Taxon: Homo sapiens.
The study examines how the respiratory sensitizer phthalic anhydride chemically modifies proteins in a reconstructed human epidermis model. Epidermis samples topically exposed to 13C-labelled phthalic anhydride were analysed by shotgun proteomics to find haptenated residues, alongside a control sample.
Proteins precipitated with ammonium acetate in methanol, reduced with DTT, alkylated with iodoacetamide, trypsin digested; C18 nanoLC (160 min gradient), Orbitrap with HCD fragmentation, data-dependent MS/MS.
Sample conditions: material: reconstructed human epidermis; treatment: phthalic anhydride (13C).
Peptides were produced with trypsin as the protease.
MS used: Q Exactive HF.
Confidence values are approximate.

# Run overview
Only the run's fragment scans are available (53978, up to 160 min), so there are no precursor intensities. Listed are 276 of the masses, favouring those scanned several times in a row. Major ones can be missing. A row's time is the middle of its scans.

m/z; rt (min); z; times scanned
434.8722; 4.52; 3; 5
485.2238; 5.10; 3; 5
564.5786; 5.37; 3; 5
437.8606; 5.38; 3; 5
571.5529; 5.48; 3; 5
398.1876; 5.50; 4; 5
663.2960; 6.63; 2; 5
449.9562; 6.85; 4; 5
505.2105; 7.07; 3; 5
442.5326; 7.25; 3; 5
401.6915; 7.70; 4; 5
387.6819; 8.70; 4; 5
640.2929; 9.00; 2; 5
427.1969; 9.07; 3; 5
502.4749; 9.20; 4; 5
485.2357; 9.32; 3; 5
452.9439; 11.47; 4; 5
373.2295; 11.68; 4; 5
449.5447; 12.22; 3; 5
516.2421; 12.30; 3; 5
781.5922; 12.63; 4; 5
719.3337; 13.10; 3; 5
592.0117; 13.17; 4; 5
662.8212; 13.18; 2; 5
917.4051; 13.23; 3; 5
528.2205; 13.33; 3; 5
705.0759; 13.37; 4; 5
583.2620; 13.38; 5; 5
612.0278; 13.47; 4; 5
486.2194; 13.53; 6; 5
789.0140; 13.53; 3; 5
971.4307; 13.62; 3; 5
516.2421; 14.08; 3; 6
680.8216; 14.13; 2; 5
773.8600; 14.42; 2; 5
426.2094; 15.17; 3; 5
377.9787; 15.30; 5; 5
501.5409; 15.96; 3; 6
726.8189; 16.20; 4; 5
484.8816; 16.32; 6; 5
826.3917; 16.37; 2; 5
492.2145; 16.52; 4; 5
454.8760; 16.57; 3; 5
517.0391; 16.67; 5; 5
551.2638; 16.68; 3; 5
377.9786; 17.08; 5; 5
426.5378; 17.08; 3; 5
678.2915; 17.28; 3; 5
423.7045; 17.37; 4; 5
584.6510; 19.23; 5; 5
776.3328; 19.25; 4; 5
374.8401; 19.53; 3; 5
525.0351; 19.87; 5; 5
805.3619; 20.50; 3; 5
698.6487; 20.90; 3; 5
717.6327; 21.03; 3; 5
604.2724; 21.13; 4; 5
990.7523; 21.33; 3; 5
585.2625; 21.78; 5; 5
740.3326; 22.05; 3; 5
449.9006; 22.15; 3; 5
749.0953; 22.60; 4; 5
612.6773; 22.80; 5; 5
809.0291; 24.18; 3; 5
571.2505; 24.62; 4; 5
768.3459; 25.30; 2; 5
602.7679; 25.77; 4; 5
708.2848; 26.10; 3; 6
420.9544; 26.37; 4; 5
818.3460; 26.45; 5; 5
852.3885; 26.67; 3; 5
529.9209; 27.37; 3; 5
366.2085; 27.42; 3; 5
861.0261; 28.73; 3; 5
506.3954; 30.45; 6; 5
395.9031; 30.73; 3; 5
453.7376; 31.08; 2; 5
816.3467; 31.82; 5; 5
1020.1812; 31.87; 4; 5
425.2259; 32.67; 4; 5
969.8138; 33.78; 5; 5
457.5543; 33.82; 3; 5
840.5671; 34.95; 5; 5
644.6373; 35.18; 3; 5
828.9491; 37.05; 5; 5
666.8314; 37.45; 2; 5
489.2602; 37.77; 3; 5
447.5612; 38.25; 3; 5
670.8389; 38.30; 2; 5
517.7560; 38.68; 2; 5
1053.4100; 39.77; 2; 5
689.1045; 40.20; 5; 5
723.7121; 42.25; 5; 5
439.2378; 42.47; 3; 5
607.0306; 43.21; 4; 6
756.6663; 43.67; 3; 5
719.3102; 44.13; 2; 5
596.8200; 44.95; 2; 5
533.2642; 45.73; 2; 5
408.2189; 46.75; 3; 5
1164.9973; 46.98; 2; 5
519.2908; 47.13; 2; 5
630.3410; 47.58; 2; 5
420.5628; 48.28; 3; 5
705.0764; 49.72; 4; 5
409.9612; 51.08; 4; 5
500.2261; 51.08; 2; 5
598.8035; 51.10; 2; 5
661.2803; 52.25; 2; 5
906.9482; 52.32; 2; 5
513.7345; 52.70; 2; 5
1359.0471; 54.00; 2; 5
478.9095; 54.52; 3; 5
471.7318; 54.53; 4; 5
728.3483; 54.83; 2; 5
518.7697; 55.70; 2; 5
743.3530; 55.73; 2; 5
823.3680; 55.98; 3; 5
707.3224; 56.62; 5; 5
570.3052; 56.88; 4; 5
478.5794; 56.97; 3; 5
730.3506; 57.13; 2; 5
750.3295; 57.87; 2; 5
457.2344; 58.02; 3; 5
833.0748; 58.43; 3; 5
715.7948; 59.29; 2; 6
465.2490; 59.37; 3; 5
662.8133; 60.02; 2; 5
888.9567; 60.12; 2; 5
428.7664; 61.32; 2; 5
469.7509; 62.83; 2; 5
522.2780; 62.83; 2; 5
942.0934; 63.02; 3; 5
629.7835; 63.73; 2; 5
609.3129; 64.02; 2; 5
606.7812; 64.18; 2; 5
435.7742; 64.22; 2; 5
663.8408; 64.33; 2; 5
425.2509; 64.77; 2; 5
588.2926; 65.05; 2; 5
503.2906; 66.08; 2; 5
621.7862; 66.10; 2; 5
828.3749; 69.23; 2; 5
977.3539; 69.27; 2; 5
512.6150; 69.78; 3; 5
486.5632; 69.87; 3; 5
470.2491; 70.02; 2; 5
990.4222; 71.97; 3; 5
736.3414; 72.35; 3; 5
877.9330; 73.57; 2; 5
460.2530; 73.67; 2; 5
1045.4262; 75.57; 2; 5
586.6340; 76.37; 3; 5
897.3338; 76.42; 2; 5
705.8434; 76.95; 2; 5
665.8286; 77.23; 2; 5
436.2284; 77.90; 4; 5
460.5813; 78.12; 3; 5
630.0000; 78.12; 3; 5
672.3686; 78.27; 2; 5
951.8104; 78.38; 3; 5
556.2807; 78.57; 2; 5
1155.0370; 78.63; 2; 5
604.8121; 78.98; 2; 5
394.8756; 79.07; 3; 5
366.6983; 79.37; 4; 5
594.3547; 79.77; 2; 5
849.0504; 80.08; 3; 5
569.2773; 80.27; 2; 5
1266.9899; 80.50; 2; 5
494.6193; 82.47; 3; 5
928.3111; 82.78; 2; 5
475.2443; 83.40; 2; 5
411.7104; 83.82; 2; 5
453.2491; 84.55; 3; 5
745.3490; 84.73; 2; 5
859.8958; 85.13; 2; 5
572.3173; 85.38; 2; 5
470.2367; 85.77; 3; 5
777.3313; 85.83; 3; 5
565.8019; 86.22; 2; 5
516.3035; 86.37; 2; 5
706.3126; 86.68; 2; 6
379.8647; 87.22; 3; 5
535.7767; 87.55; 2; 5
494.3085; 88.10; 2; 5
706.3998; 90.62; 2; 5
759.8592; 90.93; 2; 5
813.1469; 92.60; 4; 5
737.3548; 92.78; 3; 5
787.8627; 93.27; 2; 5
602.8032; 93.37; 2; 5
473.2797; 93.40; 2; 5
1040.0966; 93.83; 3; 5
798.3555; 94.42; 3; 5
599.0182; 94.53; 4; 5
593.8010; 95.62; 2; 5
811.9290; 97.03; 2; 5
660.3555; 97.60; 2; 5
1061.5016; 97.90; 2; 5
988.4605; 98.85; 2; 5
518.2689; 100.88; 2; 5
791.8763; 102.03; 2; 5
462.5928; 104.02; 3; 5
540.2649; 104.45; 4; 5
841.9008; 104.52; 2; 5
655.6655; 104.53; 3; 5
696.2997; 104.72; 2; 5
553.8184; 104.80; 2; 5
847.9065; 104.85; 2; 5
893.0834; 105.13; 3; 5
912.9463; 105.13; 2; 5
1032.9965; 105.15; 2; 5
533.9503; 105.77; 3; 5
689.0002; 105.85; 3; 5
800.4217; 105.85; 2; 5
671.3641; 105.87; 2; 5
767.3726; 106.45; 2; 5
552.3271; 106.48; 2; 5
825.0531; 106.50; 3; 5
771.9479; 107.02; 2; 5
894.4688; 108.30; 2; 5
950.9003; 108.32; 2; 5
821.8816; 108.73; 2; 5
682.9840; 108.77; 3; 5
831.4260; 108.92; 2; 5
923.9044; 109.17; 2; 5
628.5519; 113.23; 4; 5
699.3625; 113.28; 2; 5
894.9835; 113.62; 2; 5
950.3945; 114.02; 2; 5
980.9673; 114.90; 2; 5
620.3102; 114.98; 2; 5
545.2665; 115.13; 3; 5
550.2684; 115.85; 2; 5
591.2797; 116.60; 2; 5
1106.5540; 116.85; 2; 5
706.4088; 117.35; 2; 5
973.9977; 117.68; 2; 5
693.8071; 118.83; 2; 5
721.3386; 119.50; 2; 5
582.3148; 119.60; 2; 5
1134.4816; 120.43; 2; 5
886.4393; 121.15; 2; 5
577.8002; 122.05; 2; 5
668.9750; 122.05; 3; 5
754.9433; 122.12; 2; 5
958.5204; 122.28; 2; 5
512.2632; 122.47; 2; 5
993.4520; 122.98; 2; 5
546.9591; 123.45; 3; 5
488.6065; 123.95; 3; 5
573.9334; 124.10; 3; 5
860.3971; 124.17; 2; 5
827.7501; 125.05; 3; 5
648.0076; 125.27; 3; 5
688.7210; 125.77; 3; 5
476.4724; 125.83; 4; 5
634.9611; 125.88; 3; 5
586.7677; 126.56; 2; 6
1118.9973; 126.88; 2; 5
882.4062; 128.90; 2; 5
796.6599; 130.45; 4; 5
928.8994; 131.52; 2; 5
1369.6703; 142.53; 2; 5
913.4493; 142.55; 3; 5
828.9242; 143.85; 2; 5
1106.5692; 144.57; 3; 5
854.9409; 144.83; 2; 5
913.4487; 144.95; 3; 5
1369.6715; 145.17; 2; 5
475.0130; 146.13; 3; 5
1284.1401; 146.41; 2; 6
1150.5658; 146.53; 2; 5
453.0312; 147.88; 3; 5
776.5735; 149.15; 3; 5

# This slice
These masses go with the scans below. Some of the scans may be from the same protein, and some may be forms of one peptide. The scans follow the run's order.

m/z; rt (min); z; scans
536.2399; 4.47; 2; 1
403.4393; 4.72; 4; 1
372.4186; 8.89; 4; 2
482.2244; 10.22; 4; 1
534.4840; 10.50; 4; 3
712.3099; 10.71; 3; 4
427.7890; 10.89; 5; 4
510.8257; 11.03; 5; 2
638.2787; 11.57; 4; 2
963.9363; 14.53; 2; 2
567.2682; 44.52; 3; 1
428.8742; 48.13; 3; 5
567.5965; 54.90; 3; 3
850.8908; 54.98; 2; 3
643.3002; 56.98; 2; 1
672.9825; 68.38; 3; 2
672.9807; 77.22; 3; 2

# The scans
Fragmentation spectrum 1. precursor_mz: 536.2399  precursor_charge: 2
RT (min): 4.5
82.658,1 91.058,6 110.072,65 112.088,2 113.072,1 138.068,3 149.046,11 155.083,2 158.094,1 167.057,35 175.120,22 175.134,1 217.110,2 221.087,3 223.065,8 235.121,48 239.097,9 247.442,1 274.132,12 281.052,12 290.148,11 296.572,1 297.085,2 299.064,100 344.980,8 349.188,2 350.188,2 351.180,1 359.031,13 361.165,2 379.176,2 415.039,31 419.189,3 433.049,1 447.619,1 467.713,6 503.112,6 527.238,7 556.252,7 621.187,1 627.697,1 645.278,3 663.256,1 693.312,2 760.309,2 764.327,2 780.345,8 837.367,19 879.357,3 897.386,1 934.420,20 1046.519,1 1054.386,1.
Ions assigned:
110.072  imm H
112.088  imm R-NH3
155.083  int PG
158.094  y1-NH3
175.120  y1
217.110  b2-H2O
235.121  b2
274.132  b3-H2O
290.148  y2
351.180  a4
361.165  b4-H2O
379.176  b4
419.189  y3
467.713  y8²⁺
527.238  p-H2O²⁺
556.252  y4
645.278  int PGSHHE
693.312  y5
764.327  b7-H2O
780.345  y6
837.367  y7
879.357  b8-H2O
934.420  y8
Ranking:
- HPGSHHEDR | confident
Source protein: Filaggrin (FLG, P20930)

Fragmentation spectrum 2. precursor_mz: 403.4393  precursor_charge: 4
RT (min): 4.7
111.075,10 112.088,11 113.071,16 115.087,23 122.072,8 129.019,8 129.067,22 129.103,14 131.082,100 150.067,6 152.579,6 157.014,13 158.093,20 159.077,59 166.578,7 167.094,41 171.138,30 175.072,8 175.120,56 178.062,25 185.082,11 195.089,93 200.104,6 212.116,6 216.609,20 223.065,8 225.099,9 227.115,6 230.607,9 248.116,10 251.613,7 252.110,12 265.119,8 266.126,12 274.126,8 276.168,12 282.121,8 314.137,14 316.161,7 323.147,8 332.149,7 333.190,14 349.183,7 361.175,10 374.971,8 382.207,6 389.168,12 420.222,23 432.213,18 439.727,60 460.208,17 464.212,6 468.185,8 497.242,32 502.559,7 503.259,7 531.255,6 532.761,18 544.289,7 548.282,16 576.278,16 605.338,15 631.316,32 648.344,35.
Ions assigned:
112.088  imm R-NH3
129.067  b2
158.093  y1-NH3
175.120  y1
230.607  b5²⁺
248.116  b3-H2O
252.110  int GHG
265.119  b6-H2O²⁺
266.126  b3
274.126  b6²⁺
276.168  y2
282.121  int GHS
316.161  y3-NH3
323.147  b4
332.149  int HGH
333.190  y3
389.168  int GHGH
420.222  y4
432.213  a5
439.727  y8²⁺
460.208  b5
497.242  y9²⁺
531.255  y5-NH3
532.761  y10²⁺
548.282  y5
576.278  y11²⁺
Ranking:
- AGHGHSADSSRQSGTR | confident
Source protein: Filaggrin (FLG, P20930)

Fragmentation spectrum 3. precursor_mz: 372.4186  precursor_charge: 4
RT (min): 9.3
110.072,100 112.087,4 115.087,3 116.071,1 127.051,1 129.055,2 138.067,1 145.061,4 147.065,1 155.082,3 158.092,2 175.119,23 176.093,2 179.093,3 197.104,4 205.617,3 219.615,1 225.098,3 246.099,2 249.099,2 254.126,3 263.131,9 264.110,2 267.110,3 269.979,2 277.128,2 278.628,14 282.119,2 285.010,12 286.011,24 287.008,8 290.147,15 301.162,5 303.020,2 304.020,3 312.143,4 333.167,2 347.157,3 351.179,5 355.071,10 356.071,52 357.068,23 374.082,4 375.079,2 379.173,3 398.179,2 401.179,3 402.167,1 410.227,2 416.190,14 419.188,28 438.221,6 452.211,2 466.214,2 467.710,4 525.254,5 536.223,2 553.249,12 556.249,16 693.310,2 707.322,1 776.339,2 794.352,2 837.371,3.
Relative to scan 1, this peptide measures about 415.18 Da heavier. The peaks in common include scan 1's y1, y2, y3, y4, y5 and y8²⁺. Shifted by that mass: that scan's b4 to 794.352 (b8 here).
Ions assigned:
110.072  imm H
112.087  imm R-NH3
145.061  a2
155.082  int PG
158.092  y1-NH3
175.119  y1
197.104  int SH-CO
225.098  int SH
249.099  int HE-H2O
264.110  int GSH-H2O
267.110  int HE
277.128  b5²⁺
278.628  y4²⁺
282.119  int GSH
290.147  y2
301.162  int GSR
312.143  y8³⁺
347.157  y5²⁺
379.173  int HPGS
398.179  b4-H2O
401.179  y3-H2O
402.167  y3-NH3
416.190  b4
419.188  y3
438.221  int GSRH
466.214  b9²⁺
467.710  y8²⁺
525.254  a5
536.223  b5-NH3
553.249  b5
556.249  y4
693.310  y5
707.322  b7
776.339  b8-H2O
794.352  b8
Ranking:
- DGSRHPGSHHEDR | confident
Source protein: Filaggrin (FLG, P20930)

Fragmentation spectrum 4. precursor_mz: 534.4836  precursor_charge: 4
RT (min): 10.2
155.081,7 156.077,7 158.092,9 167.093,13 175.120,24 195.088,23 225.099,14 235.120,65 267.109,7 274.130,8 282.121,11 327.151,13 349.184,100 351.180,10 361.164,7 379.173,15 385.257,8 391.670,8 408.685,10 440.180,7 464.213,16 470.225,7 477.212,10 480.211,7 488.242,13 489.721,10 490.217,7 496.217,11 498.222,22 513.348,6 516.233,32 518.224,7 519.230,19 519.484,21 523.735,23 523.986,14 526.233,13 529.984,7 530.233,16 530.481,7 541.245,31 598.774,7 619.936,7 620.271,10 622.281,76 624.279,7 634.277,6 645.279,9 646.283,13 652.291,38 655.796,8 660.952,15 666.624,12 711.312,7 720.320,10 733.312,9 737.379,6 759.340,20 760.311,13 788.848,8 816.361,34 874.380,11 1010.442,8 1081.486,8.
Compared with scan 1, the neutral mass is about 1063.44 Da heavier. The peaks in common include that scan's b2, b4 and y1.
Ions assigned:
155.081  int PG
158.092  y1-NH3
167.093  int GH-CO
175.120  y1
195.088  int GH
225.099  int SH
235.120  b2
267.109  int HE
274.130  b3-H2O
282.121  int GSH
327.151  b6²⁺
349.184  y3
351.180  a4
361.164  y11³⁺
379.173  b4
391.670  b7²⁺
408.685  y8²⁺
440.180  b8-H2O²⁺
464.213  y4
477.212  y9²⁺
498.222  b5-H2O
516.233  b5
518.224  y5-NH3
529.984  p-H2O⁴⁺
530.233  p-NH3⁴⁺
530.481  p-NH3⁴⁺ 13C
541.245  y11²⁺
622.281  y6
634.277  y18³⁺
645.279  int PGSHHE
666.624  y19³⁺
733.312  y14-NH3²⁺
759.340  y7
816.361  y8
1010.442  y10
1081.486  y11
Ranking:
- HPGSHHEDR(cit)AGHGHSADSSR | fairly confident
Source protein: Filaggrin (FLG, P20930)

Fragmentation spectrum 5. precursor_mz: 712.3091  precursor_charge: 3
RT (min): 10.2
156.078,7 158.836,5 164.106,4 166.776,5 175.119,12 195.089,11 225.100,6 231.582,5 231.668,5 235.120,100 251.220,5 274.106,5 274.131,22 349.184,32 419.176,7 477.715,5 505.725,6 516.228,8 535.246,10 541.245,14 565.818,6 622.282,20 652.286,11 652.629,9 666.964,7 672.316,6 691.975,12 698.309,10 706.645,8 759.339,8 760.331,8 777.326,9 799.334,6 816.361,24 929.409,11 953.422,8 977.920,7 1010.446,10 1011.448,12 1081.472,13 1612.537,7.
Ions assigned:
175.119  y1
195.089  int GH
225.100  int SH
235.120  b2
274.106  int SAD
274.131  b3-H2O
349.184  y3
505.725  y10²⁺
516.228  b5
535.246  y5
541.245  y11²⁺
622.282  y6
759.339  y7
799.334  y8-NH3
816.361  y8
953.422  y9
1010.446  y10
1011.448  y10 13C
1081.472  y11
Ranking:
- HPGSHHEDRAGHGHSADSSR at M+1 | fairly confident
Source protein: Filaggrin (FLG, P20930)

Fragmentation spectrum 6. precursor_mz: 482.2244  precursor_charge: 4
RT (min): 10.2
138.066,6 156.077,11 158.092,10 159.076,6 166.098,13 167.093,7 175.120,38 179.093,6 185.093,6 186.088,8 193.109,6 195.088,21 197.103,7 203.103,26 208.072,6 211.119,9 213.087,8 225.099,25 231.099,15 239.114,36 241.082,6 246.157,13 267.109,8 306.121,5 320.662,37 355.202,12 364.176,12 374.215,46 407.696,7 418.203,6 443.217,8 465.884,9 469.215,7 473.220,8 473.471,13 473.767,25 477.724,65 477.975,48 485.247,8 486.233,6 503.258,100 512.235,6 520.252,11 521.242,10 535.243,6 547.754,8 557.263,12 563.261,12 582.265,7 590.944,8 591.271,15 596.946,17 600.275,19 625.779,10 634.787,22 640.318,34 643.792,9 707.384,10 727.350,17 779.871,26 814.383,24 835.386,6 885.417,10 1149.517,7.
Ions assigned:
158.092  y1-NH3
159.076  int AS
175.120  y1
186.088  int GQ
197.103  int SH-CO
203.103  int TE-CO
211.119  a2
213.087  int TE-H2O
225.099  int SH
231.099  int TE
239.114  b2
246.157  y2
267.109  int HE
320.662  y5²⁺
364.176  y6²⁺
374.215  y3
407.696  y7²⁺
418.203  int SSSR
443.217  y8²⁺
477.724  p-H2O⁴⁺
477.975  p-H2O⁴⁺ 13C
485.247  y4-H2O
486.233  y4-NH3
503.258  y4
512.235  b10-H2O²⁺
520.252  y15³⁺
521.242  b10²⁺
547.754  b11-H2O²⁺
563.261  y16³⁺
591.271  b12-H2O²⁺
596.946  y17³⁺
600.275  b12²⁺
634.787  b13-H2O²⁺
640.318  y5
643.792  b13²⁺
727.350  y6
779.871  y15²⁺
814.383  y7
835.386  y16-H2O²⁺
885.417  y8
Ranking:
- HTESSSRGQAASSHEQAR | confident
Source protein: Filaggrin (FLG, P20930)

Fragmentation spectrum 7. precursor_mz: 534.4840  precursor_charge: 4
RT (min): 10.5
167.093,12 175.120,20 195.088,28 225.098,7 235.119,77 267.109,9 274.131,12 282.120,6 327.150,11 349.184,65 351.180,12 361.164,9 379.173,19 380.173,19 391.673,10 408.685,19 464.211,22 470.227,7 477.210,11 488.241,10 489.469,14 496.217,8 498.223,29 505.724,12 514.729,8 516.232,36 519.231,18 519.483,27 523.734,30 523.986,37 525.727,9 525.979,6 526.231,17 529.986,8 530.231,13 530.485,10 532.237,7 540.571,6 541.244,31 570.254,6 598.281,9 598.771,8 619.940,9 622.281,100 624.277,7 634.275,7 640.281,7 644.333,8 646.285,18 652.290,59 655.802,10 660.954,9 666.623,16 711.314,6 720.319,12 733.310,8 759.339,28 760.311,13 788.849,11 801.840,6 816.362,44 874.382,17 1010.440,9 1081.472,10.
The same precursor as scan 4 and at about the same time. Shared peaks include scan 4's y8²⁺, y9²⁺, y10, y11, y11²⁺, y11³⁺, y18³⁺ and y19³⁺.
Ions assigned:
167.093  int GH-CO
175.120  y1
195.088  int GH
225.098  int SH
235.119  b2
267.109  int HE
274.131  b3-H2O
282.120  int GSH
327.150  b6²⁺
349.184  y3
351.180  a4
361.164  y11³⁺
379.173  b4
380.173  y7²⁺
391.673  b7²⁺
408.685  y8²⁺
464.211  y4
477.210  y9²⁺
488.241  a5
498.223  b5-H2O
505.724  y10²⁺
516.232  b5
529.986  p-H2O⁴⁺
530.231  p-NH3⁴⁺
530.485  p-NH3⁴⁺ 13C
532.237  y11-H2O²⁺
540.571  y15³⁺
541.244  y11²⁺
622.281  y6
634.275  y18³⁺
666.623  y19³⁺
733.310  y14-NH3²⁺
759.339  y7
801.840  y15-NH3²⁺
816.362  y8
1010.440  y10
1081.472  y11
Ranking:
- HPGSHHEDR(cit)AGHGHSADSSR | fairly confident
Source protein: Filaggrin (FLG, P20930)

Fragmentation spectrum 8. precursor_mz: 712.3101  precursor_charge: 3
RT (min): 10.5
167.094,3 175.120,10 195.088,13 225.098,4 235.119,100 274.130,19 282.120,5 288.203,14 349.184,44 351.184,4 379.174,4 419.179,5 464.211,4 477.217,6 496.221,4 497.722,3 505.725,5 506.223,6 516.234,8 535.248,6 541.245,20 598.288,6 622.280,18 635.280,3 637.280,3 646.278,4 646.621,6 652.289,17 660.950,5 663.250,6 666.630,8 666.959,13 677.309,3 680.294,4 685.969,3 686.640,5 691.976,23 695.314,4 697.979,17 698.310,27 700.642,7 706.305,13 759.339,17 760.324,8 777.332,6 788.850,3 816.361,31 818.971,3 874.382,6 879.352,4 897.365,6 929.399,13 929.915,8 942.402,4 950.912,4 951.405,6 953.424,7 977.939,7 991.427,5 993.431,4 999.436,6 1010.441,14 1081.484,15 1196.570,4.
The same neutral mass as scan 7, at another charge and at about the same time. Recurring here: scan 7's y7, y8, y9²⁺, y10, y10²⁺, y11, y11²⁺ and y19³⁺.
Ions assigned:
167.094  int GH-CO
175.120  y1
195.088  int GH
225.098  int SH
235.119  b2
274.130  b3-H2O
282.120  int GSH
349.184  y3
379.174  b4
419.179  int GSHH
464.211  y4
477.217  y9²⁺
505.725  y10²⁺
506.223  y10²⁺ 13C
516.234  b5
535.248  y5
541.245  y11²⁺
622.280  y6
635.280  b6-H2O
666.630  y19³⁺
666.959  y19³⁺ 13C
677.309  y13²⁺
680.294  b13-NH3²⁺
706.305  p-H2O³⁺
759.339  y7
816.361  y8
879.352  b8-H2O
897.365  b8
942.402  y18-NH3²⁺
950.912  y18²⁺
953.424  y9
993.431  y10-NH3
999.436  y19²⁺
1010.441  y10
1081.484  y11
Ranking:
- HPGSHHEDR(cit)AGHGHSADSSR | fairly confident
Source protein: Filaggrin (FLG, P20930)

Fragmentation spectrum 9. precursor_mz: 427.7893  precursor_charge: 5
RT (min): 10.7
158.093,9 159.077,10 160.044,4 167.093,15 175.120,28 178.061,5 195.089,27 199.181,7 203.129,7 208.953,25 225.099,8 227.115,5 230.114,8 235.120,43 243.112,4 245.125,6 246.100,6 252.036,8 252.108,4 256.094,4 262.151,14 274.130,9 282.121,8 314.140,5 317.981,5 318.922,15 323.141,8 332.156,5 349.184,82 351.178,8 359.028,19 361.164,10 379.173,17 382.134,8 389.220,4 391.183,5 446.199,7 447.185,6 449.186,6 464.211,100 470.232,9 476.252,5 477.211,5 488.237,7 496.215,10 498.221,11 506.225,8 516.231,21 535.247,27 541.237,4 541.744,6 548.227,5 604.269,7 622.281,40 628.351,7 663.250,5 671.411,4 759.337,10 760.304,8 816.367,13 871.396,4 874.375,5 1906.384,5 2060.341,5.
Ions assigned:
158.093  y1-NH3
159.077  int SA
167.093  int GH-CO
175.120  y1
195.089  int GH
225.099  int SH
235.120  b2
245.125  y2-NH3
252.108  int GHG
262.151  y2
274.130  b3-H2O
282.121  int GSH
332.156  y3-NH3
349.184  y3
351.178  a4
361.164  y11³⁺
379.173  b4
382.134  int HED
446.199  y4-H2O
447.185  y4-NH3
449.186  b8²⁺
464.211  y4
477.211  y9²⁺
488.237  a5
498.221  b5-H2O
516.231  b5
535.247  y5
541.237  y11²⁺
541.744  y11²⁺ 13C
604.269  y6-H2O
622.281  y6
759.337  y7
816.367  y8
Ranking:
- HPGSHHEDRAGHGHSADSSR at M+1 | fairly confident
Source protein: Filaggrin (FLG, P20930)

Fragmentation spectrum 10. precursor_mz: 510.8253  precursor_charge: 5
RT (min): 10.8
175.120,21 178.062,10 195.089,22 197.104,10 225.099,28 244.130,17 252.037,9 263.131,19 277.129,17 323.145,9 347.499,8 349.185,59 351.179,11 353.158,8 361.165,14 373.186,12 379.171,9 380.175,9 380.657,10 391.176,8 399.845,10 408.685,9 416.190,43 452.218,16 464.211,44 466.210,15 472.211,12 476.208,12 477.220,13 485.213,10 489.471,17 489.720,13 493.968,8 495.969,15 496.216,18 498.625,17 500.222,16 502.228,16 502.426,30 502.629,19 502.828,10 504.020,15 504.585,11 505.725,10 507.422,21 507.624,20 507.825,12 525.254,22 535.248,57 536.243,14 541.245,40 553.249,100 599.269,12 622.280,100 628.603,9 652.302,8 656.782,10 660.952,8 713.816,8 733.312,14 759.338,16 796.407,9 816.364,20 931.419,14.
Ions assigned:
175.120  y1
195.089  int GH
197.104  int SH-CO
225.099  int SH
277.129  b5²⁺
323.145  int AGHG
349.185  y3
353.158  int GHSA
361.165  y11³⁺
380.175  y7²⁺
399.845  b11³⁺
408.685  y8²⁺
416.190  b4
464.211  y4
466.210  b9²⁺
477.220  y9²⁺
505.725  y10²⁺
525.254  a5
535.248  y5
541.245  y11²⁺
553.249  b5
599.269  b11²⁺
622.280  y6
656.782  b12²⁺
759.338  y7
816.364  y8
931.419  b9
Ranking:
- DGSRHPGSHHEDRAGHGHSADSSR at M+1 | fairly confident
Source protein: Filaggrin (FLG, P20930)

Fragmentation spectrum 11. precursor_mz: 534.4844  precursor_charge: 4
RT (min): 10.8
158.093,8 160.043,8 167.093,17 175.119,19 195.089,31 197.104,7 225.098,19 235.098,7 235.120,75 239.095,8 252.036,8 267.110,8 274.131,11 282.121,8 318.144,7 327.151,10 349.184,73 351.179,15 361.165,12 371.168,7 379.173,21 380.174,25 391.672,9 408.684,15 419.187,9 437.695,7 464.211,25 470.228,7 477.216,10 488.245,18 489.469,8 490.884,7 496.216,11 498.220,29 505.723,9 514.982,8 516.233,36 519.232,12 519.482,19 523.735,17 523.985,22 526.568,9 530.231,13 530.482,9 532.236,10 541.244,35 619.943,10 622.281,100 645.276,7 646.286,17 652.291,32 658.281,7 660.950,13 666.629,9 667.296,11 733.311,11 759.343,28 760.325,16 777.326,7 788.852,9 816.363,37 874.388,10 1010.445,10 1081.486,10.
Ions assigned:
158.093  y1-NH3
167.093  int GH-CO
175.119  y1
195.089  int GH
197.104  int SH-CO
225.098  int SH
235.120  b2
267.110  int HE
274.131  b3-H2O
282.121  int GSH
318.144  b6-H2O²⁺
327.151  b6²⁺
349.184  y3
351.179  a4
361.165  y11³⁺
371.168  y7-H2O²⁺
379.173  b4
380.174  y7²⁺
391.672  b7²⁺
408.684  y8²⁺
464.211  y4
477.216  y9²⁺
498.220  b5-H2O
505.723  y10²⁺
516.233  b5
532.236  y11-H2O²⁺
541.244  y11²⁺
622.281  y6
645.276  int PGSHHE
646.286  int PGSHHE 13C
759.343  y7
816.363  y8
1010.445  y10
1081.486  y11
Ranking:
- HPGSHHEDRAGHGHSADSSR at M+1 | fairly confident
Source protein: Filaggrin (FLG, P20930)

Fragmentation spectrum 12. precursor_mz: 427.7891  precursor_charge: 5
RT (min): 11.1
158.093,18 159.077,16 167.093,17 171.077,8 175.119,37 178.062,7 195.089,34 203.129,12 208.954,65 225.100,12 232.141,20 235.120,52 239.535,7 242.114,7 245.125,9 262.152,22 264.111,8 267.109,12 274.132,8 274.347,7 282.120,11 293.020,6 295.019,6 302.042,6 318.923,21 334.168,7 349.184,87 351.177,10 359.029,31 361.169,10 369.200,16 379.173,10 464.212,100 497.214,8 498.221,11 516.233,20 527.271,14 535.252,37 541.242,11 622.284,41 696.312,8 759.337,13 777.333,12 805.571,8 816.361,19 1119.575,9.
Ions assigned:
158.093  y1-NH3
159.077  int SA
167.093  int GH-CO
175.119  y1
195.089  int GH
225.100  int SH
235.120  b2
242.114  int PGS
245.125  y2-NH3
262.152  y2
264.111  int GSH-H2O
267.109  int HE
274.132  b3-H2O
282.120  int GSH
349.184  y3
351.177  a4
361.169  y11³⁺
379.173  b4
464.212  y4
497.214  y10-NH3²⁺
498.221  b5-H2O
516.233  b5
535.252  y5
541.242  y11²⁺
622.284  y6
759.337  y7
816.361  y8
Ranking:
- HPGSHHEDRAGHGHSADSSR at M+1 | fairly confident
Source protein: Filaggrin (FLG, P20930)

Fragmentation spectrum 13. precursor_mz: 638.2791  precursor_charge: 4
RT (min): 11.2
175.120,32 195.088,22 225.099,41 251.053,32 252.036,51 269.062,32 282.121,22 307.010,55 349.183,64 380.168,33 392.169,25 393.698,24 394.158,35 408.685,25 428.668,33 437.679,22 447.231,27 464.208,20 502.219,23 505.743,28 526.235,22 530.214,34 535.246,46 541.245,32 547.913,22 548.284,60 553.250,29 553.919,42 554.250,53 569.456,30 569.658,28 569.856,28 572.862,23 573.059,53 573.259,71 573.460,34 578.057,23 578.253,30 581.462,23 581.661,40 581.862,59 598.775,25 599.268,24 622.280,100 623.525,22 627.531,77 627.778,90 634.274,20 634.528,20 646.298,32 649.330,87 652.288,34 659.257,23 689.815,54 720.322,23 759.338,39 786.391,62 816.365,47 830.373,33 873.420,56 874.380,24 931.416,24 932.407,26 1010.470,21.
Relative to scan 8, this peptide measures about 415.18 Da heavier. Shared peaks include that scan's y1, y3, y4, y5, y6, y7, y8 and y11²⁺. Moved by the same mass: that scan's b5 to 931.416 (b9 here).
Ions assigned:
175.120  y1
282.121  int GSH
349.183  y3
380.168  y7²⁺
408.685  y8²⁺
464.208  y4
526.235  b10-NH3²⁺
535.246  y5
541.245  y11²⁺
553.250  b5
599.268  b11²⁺
622.280  y6
634.274  y18³⁺
759.338  y7
816.365  y8
931.416  b9
Ranking:
- DGSRHPGSHHEDR(cit)AGHGHSADSSR | leaning
- DGSRHPGSHHEDRAGHGHSADSSR at M+1 | doubtful
Source protein: Filaggrin (FLG, P20930)

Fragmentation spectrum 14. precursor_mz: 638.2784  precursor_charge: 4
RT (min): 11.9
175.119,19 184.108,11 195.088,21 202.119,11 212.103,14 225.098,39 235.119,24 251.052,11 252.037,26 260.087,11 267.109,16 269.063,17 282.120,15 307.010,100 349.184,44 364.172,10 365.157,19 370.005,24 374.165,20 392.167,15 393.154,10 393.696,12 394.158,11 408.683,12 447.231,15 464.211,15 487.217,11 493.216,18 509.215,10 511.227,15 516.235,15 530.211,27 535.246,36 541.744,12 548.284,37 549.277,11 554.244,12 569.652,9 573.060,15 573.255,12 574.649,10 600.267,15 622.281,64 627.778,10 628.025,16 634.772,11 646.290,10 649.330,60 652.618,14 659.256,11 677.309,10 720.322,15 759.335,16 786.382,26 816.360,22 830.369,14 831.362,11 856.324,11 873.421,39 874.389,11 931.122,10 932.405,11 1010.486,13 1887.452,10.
Ions assigned:
175.119  y1
260.087  b3
349.184  y3
408.683  y8²⁺
464.211  y4
535.246  y5
622.281  y6
759.335  y7
816.360  y8
Ranking:
- DGSRHPGSHHEDRAGHGHSADSSR at M+1 | fairly confident
Source protein: Filaggrin (FLG, P20930)

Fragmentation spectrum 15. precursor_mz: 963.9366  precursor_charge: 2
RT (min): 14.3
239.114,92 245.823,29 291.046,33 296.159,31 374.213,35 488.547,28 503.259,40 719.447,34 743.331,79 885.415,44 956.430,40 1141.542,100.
Ions assigned:
239.114  b2
374.213  y3
503.259  y4
885.415  y8
Ranking:
- HTESSSRGQ(deam)AASSHEQAR | doubtful
- HTESSSRGQAASSHEQAR at M+1 | doubtful
Source protein: Filaggrin (FLG, P20930), if the peptide is right

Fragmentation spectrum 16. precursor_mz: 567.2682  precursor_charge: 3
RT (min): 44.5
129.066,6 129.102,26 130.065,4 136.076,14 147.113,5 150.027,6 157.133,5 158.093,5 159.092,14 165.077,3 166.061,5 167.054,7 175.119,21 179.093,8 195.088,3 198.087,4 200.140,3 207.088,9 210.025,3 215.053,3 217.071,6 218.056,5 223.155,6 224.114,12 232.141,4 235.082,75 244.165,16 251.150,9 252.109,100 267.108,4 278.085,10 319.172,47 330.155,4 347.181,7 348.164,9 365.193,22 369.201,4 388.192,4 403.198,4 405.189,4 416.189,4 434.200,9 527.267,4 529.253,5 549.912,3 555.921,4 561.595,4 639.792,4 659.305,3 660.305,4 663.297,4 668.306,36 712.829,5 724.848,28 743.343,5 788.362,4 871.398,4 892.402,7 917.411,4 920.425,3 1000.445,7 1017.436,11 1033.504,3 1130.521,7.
Ions assigned:
158.093  y1-NH3
159.092  imm W
175.119  y1
223.155  int HL-CO
224.114  a2
235.082  b2-NH3
251.150  int HL
252.109  b2
319.172  y3
347.181  b3-H2O
348.164  b3-NH3
365.193  b3
403.198  y7²⁺
405.189  b4-NH3
416.189  y4-H2O
434.200  y4
529.253  y14³⁺
561.595  p-NH3³⁺
639.792  y11²⁺
659.305  y12-H2O²⁺
660.305  y6-NH3
668.306  y12²⁺
724.848  y13²⁺
788.362  y7-NH3
917.411  y8-NH3
Ranking:
- NHLGSAWEQSRDGSR | confident
Source protein: Filaggrin (FLG, P20930)

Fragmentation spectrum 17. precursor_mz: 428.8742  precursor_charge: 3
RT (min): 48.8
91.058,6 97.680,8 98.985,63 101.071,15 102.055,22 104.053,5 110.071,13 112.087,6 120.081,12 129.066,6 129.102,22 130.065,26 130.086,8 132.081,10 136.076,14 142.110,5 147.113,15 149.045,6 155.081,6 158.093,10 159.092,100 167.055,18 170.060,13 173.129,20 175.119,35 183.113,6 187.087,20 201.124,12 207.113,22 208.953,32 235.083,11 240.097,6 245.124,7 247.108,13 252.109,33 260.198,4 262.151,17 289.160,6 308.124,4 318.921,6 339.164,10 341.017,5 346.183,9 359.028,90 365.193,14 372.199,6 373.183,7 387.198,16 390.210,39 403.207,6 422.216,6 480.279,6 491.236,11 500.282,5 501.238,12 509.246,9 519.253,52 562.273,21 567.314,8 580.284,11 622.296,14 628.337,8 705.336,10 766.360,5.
Relative to scan 16, this peptide measures about 415.18 Da lighter. Shared peaks include that scan's b2, b3 and y1.
Ions assigned:
101.071  imm Q
102.055  imm E
110.071  imm H
112.087  imm R-NH3
158.093  y1-NH3
159.092  imm W
175.119  y1
235.083  b2-NH3
245.124  y2-NH3
252.109  b2
262.151  y2
365.193  b3
372.199  y3-H2O
373.183  y3-NH3
390.210  y3
422.216  b4
491.236  b5-H2O
501.238  y4-H2O
509.246  b5
519.253  y4
562.273  b6-H2O
580.284  b6
705.336  y5
766.360  b7
Ranking:
- NHLGSAWEQSR | confident
Source protein: Filaggrin (FLG, P20930)

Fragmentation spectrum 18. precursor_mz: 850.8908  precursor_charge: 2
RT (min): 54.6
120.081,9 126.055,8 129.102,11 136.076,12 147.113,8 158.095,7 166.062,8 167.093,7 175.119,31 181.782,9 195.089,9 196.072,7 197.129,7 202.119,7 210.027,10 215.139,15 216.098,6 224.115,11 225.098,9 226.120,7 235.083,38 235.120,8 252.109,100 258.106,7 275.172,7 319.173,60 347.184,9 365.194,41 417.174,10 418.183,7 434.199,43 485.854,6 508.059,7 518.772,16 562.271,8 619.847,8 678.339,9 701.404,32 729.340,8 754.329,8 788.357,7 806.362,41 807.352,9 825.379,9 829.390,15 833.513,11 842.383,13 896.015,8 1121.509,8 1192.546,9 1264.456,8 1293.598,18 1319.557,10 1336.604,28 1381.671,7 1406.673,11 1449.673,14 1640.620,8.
Against scan 16, this peptide measures about 0.98 Da heavier. The peaks in common include scan 16's b2, b3, y1, y3 and y4.
Ions assigned:
158.095  y1-NH3
175.119  y1
216.098  int QS
224.115  a2
235.083  b2-NH3
252.109  b2
258.106  int EQ
319.173  y3
347.184  b3-H2O
365.194  b3
417.174  y4-NH3
434.199  y4
562.271  b6-H2O
788.357  y7-H2O
842.383  p-NH3²⁺
1121.509  y9
1192.546  y10
1319.557  y12-NH3
1336.604  y12
1449.673  y13
Ranking:
- NHLGSAWEQSR(cit)DGSR | confident
Source protein: Filaggrin (FLG, P20930)

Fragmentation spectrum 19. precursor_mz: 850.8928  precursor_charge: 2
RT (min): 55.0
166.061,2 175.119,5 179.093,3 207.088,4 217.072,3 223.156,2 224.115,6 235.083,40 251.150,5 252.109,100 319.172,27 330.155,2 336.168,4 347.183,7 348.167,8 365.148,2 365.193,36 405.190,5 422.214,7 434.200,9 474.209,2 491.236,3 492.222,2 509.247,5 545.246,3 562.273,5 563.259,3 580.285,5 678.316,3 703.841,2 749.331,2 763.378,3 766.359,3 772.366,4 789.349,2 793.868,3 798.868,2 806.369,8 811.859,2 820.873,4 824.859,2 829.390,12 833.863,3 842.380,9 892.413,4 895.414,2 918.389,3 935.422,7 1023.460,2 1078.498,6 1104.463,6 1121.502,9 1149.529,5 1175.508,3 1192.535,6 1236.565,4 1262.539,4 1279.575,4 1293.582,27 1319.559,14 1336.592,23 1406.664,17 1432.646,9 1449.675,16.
The same precursor as scan 18 and at about the same time. The peaks in common include that scan's b3, y1, y3, y4, y9, y10, y12 and y13.
Ions assigned:
175.119  y1
223.156  int HL-CO
224.115  a2
235.083  b2-NH3
251.150  int HL
252.109  b2
319.172  y3
347.183  b3-H2O
348.167  b3-NH3
365.193  b3
405.190  b4-NH3
422.214  b4
434.200  y4
491.236  b5-H2O
492.222  b5-NH3
509.247  b5
562.273  b6-H2O
563.259  b6-NH3
580.285  b6
678.316  y6
749.331  b7-NH3
766.359  b7
789.349  y7-NH3
793.868  y14²⁺
806.369  y7
842.380  p-NH3²⁺
895.414  b8
918.389  y8-NH3
935.422  y8
1023.460  b9
1104.463  y9-NH3
1121.502  y9
1175.508  y10-NH3
1192.535  y10
1262.539  y11-NH3
1279.575  y11
1319.559  y12-NH3
1336.592  y12
1432.646  y13-NH3
1449.675  y13
Ranking:
- NHLGSAWEQSR(cit)DGSR | fairly confident
Source protein: Filaggrin (FLG, P20930)

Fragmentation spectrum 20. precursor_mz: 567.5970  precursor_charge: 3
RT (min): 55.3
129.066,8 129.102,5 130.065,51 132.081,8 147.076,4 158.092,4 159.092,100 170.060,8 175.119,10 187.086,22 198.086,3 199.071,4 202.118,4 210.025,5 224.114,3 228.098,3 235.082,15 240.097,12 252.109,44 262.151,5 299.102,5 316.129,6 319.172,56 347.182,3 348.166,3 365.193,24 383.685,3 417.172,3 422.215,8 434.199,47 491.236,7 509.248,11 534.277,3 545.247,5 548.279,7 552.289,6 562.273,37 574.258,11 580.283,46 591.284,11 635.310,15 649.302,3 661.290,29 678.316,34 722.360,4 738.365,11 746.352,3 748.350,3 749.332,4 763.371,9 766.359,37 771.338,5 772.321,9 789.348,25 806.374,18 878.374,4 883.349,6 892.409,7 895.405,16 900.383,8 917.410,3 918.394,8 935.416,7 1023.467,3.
The same neutral mass as scan 19, in a different charge state and at about the same time. Recurring here: that scan's b8, b9, y1, y3, y4, y6, y7 and y8.
Ions assigned:
158.092  y1-NH3
159.092  imm W
175.119  y1
224.114  a2
235.082  b2-NH3
252.109  b2
262.151  y2
316.129  int WE
319.172  y3
347.182  b3-H2O
348.166  b3-NH3
365.193  b3
383.685  b7²⁺
417.172  y4-NH3
422.215  b4
434.199  y4
491.236  b5-H2O
509.248  b5
552.289  a6
562.273  b6-H2O
574.258  y5-NH3
580.283  b6
591.284  y5
661.290  y6-NH3
678.316  y6
738.365  a7
748.350  b7-H2O
749.332  b7-NH3
766.359  b7
789.348  y7-NH3
806.374  y7
878.374  b8-NH3
895.405  b8
917.410  y8-H2O
918.394  y8-NH3
935.416  y8
1023.467  b9
Ranking:
- NHLGSAWEQSR(cit)DGSR | fairly confident
Source protein: Filaggrin (FLG, P20930)

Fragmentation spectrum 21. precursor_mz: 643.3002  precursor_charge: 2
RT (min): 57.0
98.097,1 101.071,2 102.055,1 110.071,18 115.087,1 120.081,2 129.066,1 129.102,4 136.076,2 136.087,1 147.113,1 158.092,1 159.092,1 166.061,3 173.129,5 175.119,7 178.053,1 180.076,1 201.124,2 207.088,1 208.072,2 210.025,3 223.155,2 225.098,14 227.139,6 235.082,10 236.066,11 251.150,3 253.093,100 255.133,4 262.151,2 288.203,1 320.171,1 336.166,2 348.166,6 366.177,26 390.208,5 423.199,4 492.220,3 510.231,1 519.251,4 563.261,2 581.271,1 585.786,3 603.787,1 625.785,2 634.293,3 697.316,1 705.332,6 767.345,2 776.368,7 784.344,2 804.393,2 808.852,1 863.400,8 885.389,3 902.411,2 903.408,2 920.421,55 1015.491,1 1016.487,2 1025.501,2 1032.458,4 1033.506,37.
Against scan 17, this peptide measures about 0.99 Da heavier. Shared peaks include scan 17's y1, y2, y3, y4 and y5. Shifted by that mass: scan 17's b2 to 253.093, b3 to 366.177, b4 to 423.199, b5 to 510.231, b6 to 581.271.
Ions assigned:
101.071  imm Q
102.055  imm E
110.071  imm H
158.092  y1-NH3
159.092  imm W
175.119  y1
223.155  int HL-CO
225.098  a2
235.082  b2-H2O
236.066  b2-NH3
251.150  int HL
253.093  b2
262.151  y2
348.166  b3-H2O
366.177  b3
390.208  y3
423.199  b4
492.220  b5-H2O
510.231  b5
519.251  y4
563.261  b6-H2O
581.271  b6
585.786  y10²⁺
634.293  p-H2O²⁺
705.332  y5
767.345  b7
776.368  y6
863.400  y7
902.411  y8-H2O
903.408  y8-H2O 13C
920.421  y8
1015.491  y9-H2O
1016.487  y9-NH3
1033.506  y9
Ranking:
- N(deam)HLGSAWEQSR | confident
Source protein: Filaggrin (FLG, P20930)

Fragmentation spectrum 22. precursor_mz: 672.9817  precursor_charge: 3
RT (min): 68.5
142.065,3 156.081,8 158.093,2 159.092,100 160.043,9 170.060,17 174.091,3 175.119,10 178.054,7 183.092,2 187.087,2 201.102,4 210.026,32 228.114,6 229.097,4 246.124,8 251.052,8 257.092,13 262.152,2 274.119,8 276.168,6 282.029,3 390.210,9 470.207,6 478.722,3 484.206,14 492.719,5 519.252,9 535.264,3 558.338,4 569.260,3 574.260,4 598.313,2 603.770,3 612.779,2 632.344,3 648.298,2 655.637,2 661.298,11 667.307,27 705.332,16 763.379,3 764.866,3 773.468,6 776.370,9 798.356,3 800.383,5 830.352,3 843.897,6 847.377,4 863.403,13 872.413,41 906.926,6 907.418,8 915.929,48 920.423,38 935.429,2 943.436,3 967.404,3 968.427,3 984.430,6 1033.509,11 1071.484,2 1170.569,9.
Relative to scan 21, this peptide measures about 731.34 Da heavier. Recurring here: scan 21's y2, y3, y4, y5, y6, y7, y8 and y9. Shifted by that mass: scan 21's b2 to 984.430 (b9 here).
Ions assigned:
158.093  y1-NH3
159.092  imm W
175.119  y1
246.124  a2
262.152  y2
274.119  b2
390.210  y3
484.206  b9-NH3²⁺
492.719  b9²⁺
519.252  y4
569.260  b11-NH3²⁺
612.779  b12-NH3²⁺
648.298  b13-NH3²⁺
667.307  p-NH3³⁺
705.332  y5
764.866  y13²⁺
776.370  y6
800.383  y14²⁺
830.352  b8-NH3
843.897  y15²⁺
847.377  b8
863.403  y7
872.413  y16²⁺
906.926  y17-H2O²⁺
907.418  y17-NH3²⁺
915.929  y17²⁺
920.423  y8
967.404  b9-NH3
984.430  b9
1033.509  y9
1170.569  y10
Ranking:
- WSGSASRN(deam)HLGSAWEQSR | leaning
- WSGSASR(cit)NHLGSAWEQSR | doubtful
Source protein: Filaggrin (FLG, P20930)

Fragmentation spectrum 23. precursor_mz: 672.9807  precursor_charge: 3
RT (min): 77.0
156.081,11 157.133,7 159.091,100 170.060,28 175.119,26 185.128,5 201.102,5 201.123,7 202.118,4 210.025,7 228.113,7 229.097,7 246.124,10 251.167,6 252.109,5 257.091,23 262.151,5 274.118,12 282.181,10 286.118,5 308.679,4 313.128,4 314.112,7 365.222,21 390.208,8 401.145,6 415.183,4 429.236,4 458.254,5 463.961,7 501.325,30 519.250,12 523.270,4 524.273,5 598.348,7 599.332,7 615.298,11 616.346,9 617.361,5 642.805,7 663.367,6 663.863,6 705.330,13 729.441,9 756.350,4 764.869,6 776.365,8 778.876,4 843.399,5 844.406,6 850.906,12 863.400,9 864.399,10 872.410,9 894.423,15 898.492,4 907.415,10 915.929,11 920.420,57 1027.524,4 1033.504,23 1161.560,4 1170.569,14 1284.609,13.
Against scan 21, the neutral mass is about 731.33 Da heavier. The peaks in common include scan 21's y2, y3, y4, y5, y6, y7, y8 and y9.
Ions assigned:
159.091  imm W
175.119  y1
246.124  a2
252.109  int NH
262.151  y2
274.118  b2
313.128  b3-H2O
390.208  y3
415.183  b8-H2O²⁺
519.250  y4
642.805  y11²⁺
705.330  y5
756.350  y13-NH3²⁺
764.869  y13²⁺
776.365  y6
863.400  y7
872.410  y16²⁺
907.415  y17-NH3²⁺
915.929  y17²⁺
920.420  y8
1033.504  y9
1170.569  y10
1284.609  y11
Ranking:
- WSGSASR(cit)NHLGSAWEQSR | fairly confident
Source protein: Filaggrin (FLG, P20930)

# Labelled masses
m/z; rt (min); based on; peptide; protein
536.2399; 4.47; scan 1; HPGSHHEDR; FLG
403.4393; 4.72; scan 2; AGHGHSADSSRQSGTR; FLG
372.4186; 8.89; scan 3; DGSRHPGSHHEDR; FLG
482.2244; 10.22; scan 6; HTESSSRGQAASSHEQAR; FLG
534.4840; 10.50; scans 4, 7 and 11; HPGSHHEDRAGHGHSADSSR at M+1; FLG
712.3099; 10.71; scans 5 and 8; HPGSHHEDR(cit)AGHGHSADSSR; FLG
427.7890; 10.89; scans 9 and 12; HPGSHHEDRAGHGHSADSSR at M+1; FLG
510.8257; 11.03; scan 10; DGSRHPGSHHEDRAGHGHSADSSR at M+1; FLG
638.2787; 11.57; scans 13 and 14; DGSRHPGSHHEDRAGHGHSADSSR at M+1; FLG
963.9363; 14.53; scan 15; HTESSSRGQ(deam)AASSHEQAR (only a guess); FLG, if the peptide is right
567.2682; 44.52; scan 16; NHLGSAWEQSRDGSR; FLG
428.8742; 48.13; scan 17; NHLGSAWEQSR; FLG
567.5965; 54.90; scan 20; NHLGSAWEQSR(cit)DGSR; FLG
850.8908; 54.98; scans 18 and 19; NHLGSAWEQSR(cit)DGSR; FLG
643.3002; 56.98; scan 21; N(deam)HLGSAWEQSR; FLG
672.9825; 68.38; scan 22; WSGSASRN(deam)HLGSAWEQSR (site uncertain); FLG
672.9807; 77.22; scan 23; WSGSASR(cit)NHLGSAWEQSR; FLG

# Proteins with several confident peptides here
- Scans 1, 2, 3, 4, 5, 6, 7, 8, 9, 10, 11, 12, 13, 14, 16, 17, 18, 19, 20, 21, 22 and 23: 9 peptides of Filaggrin (FLG, P20930). These scans cover residues 1934-1998 of its 4061 residues. Scan 15 may belong here too.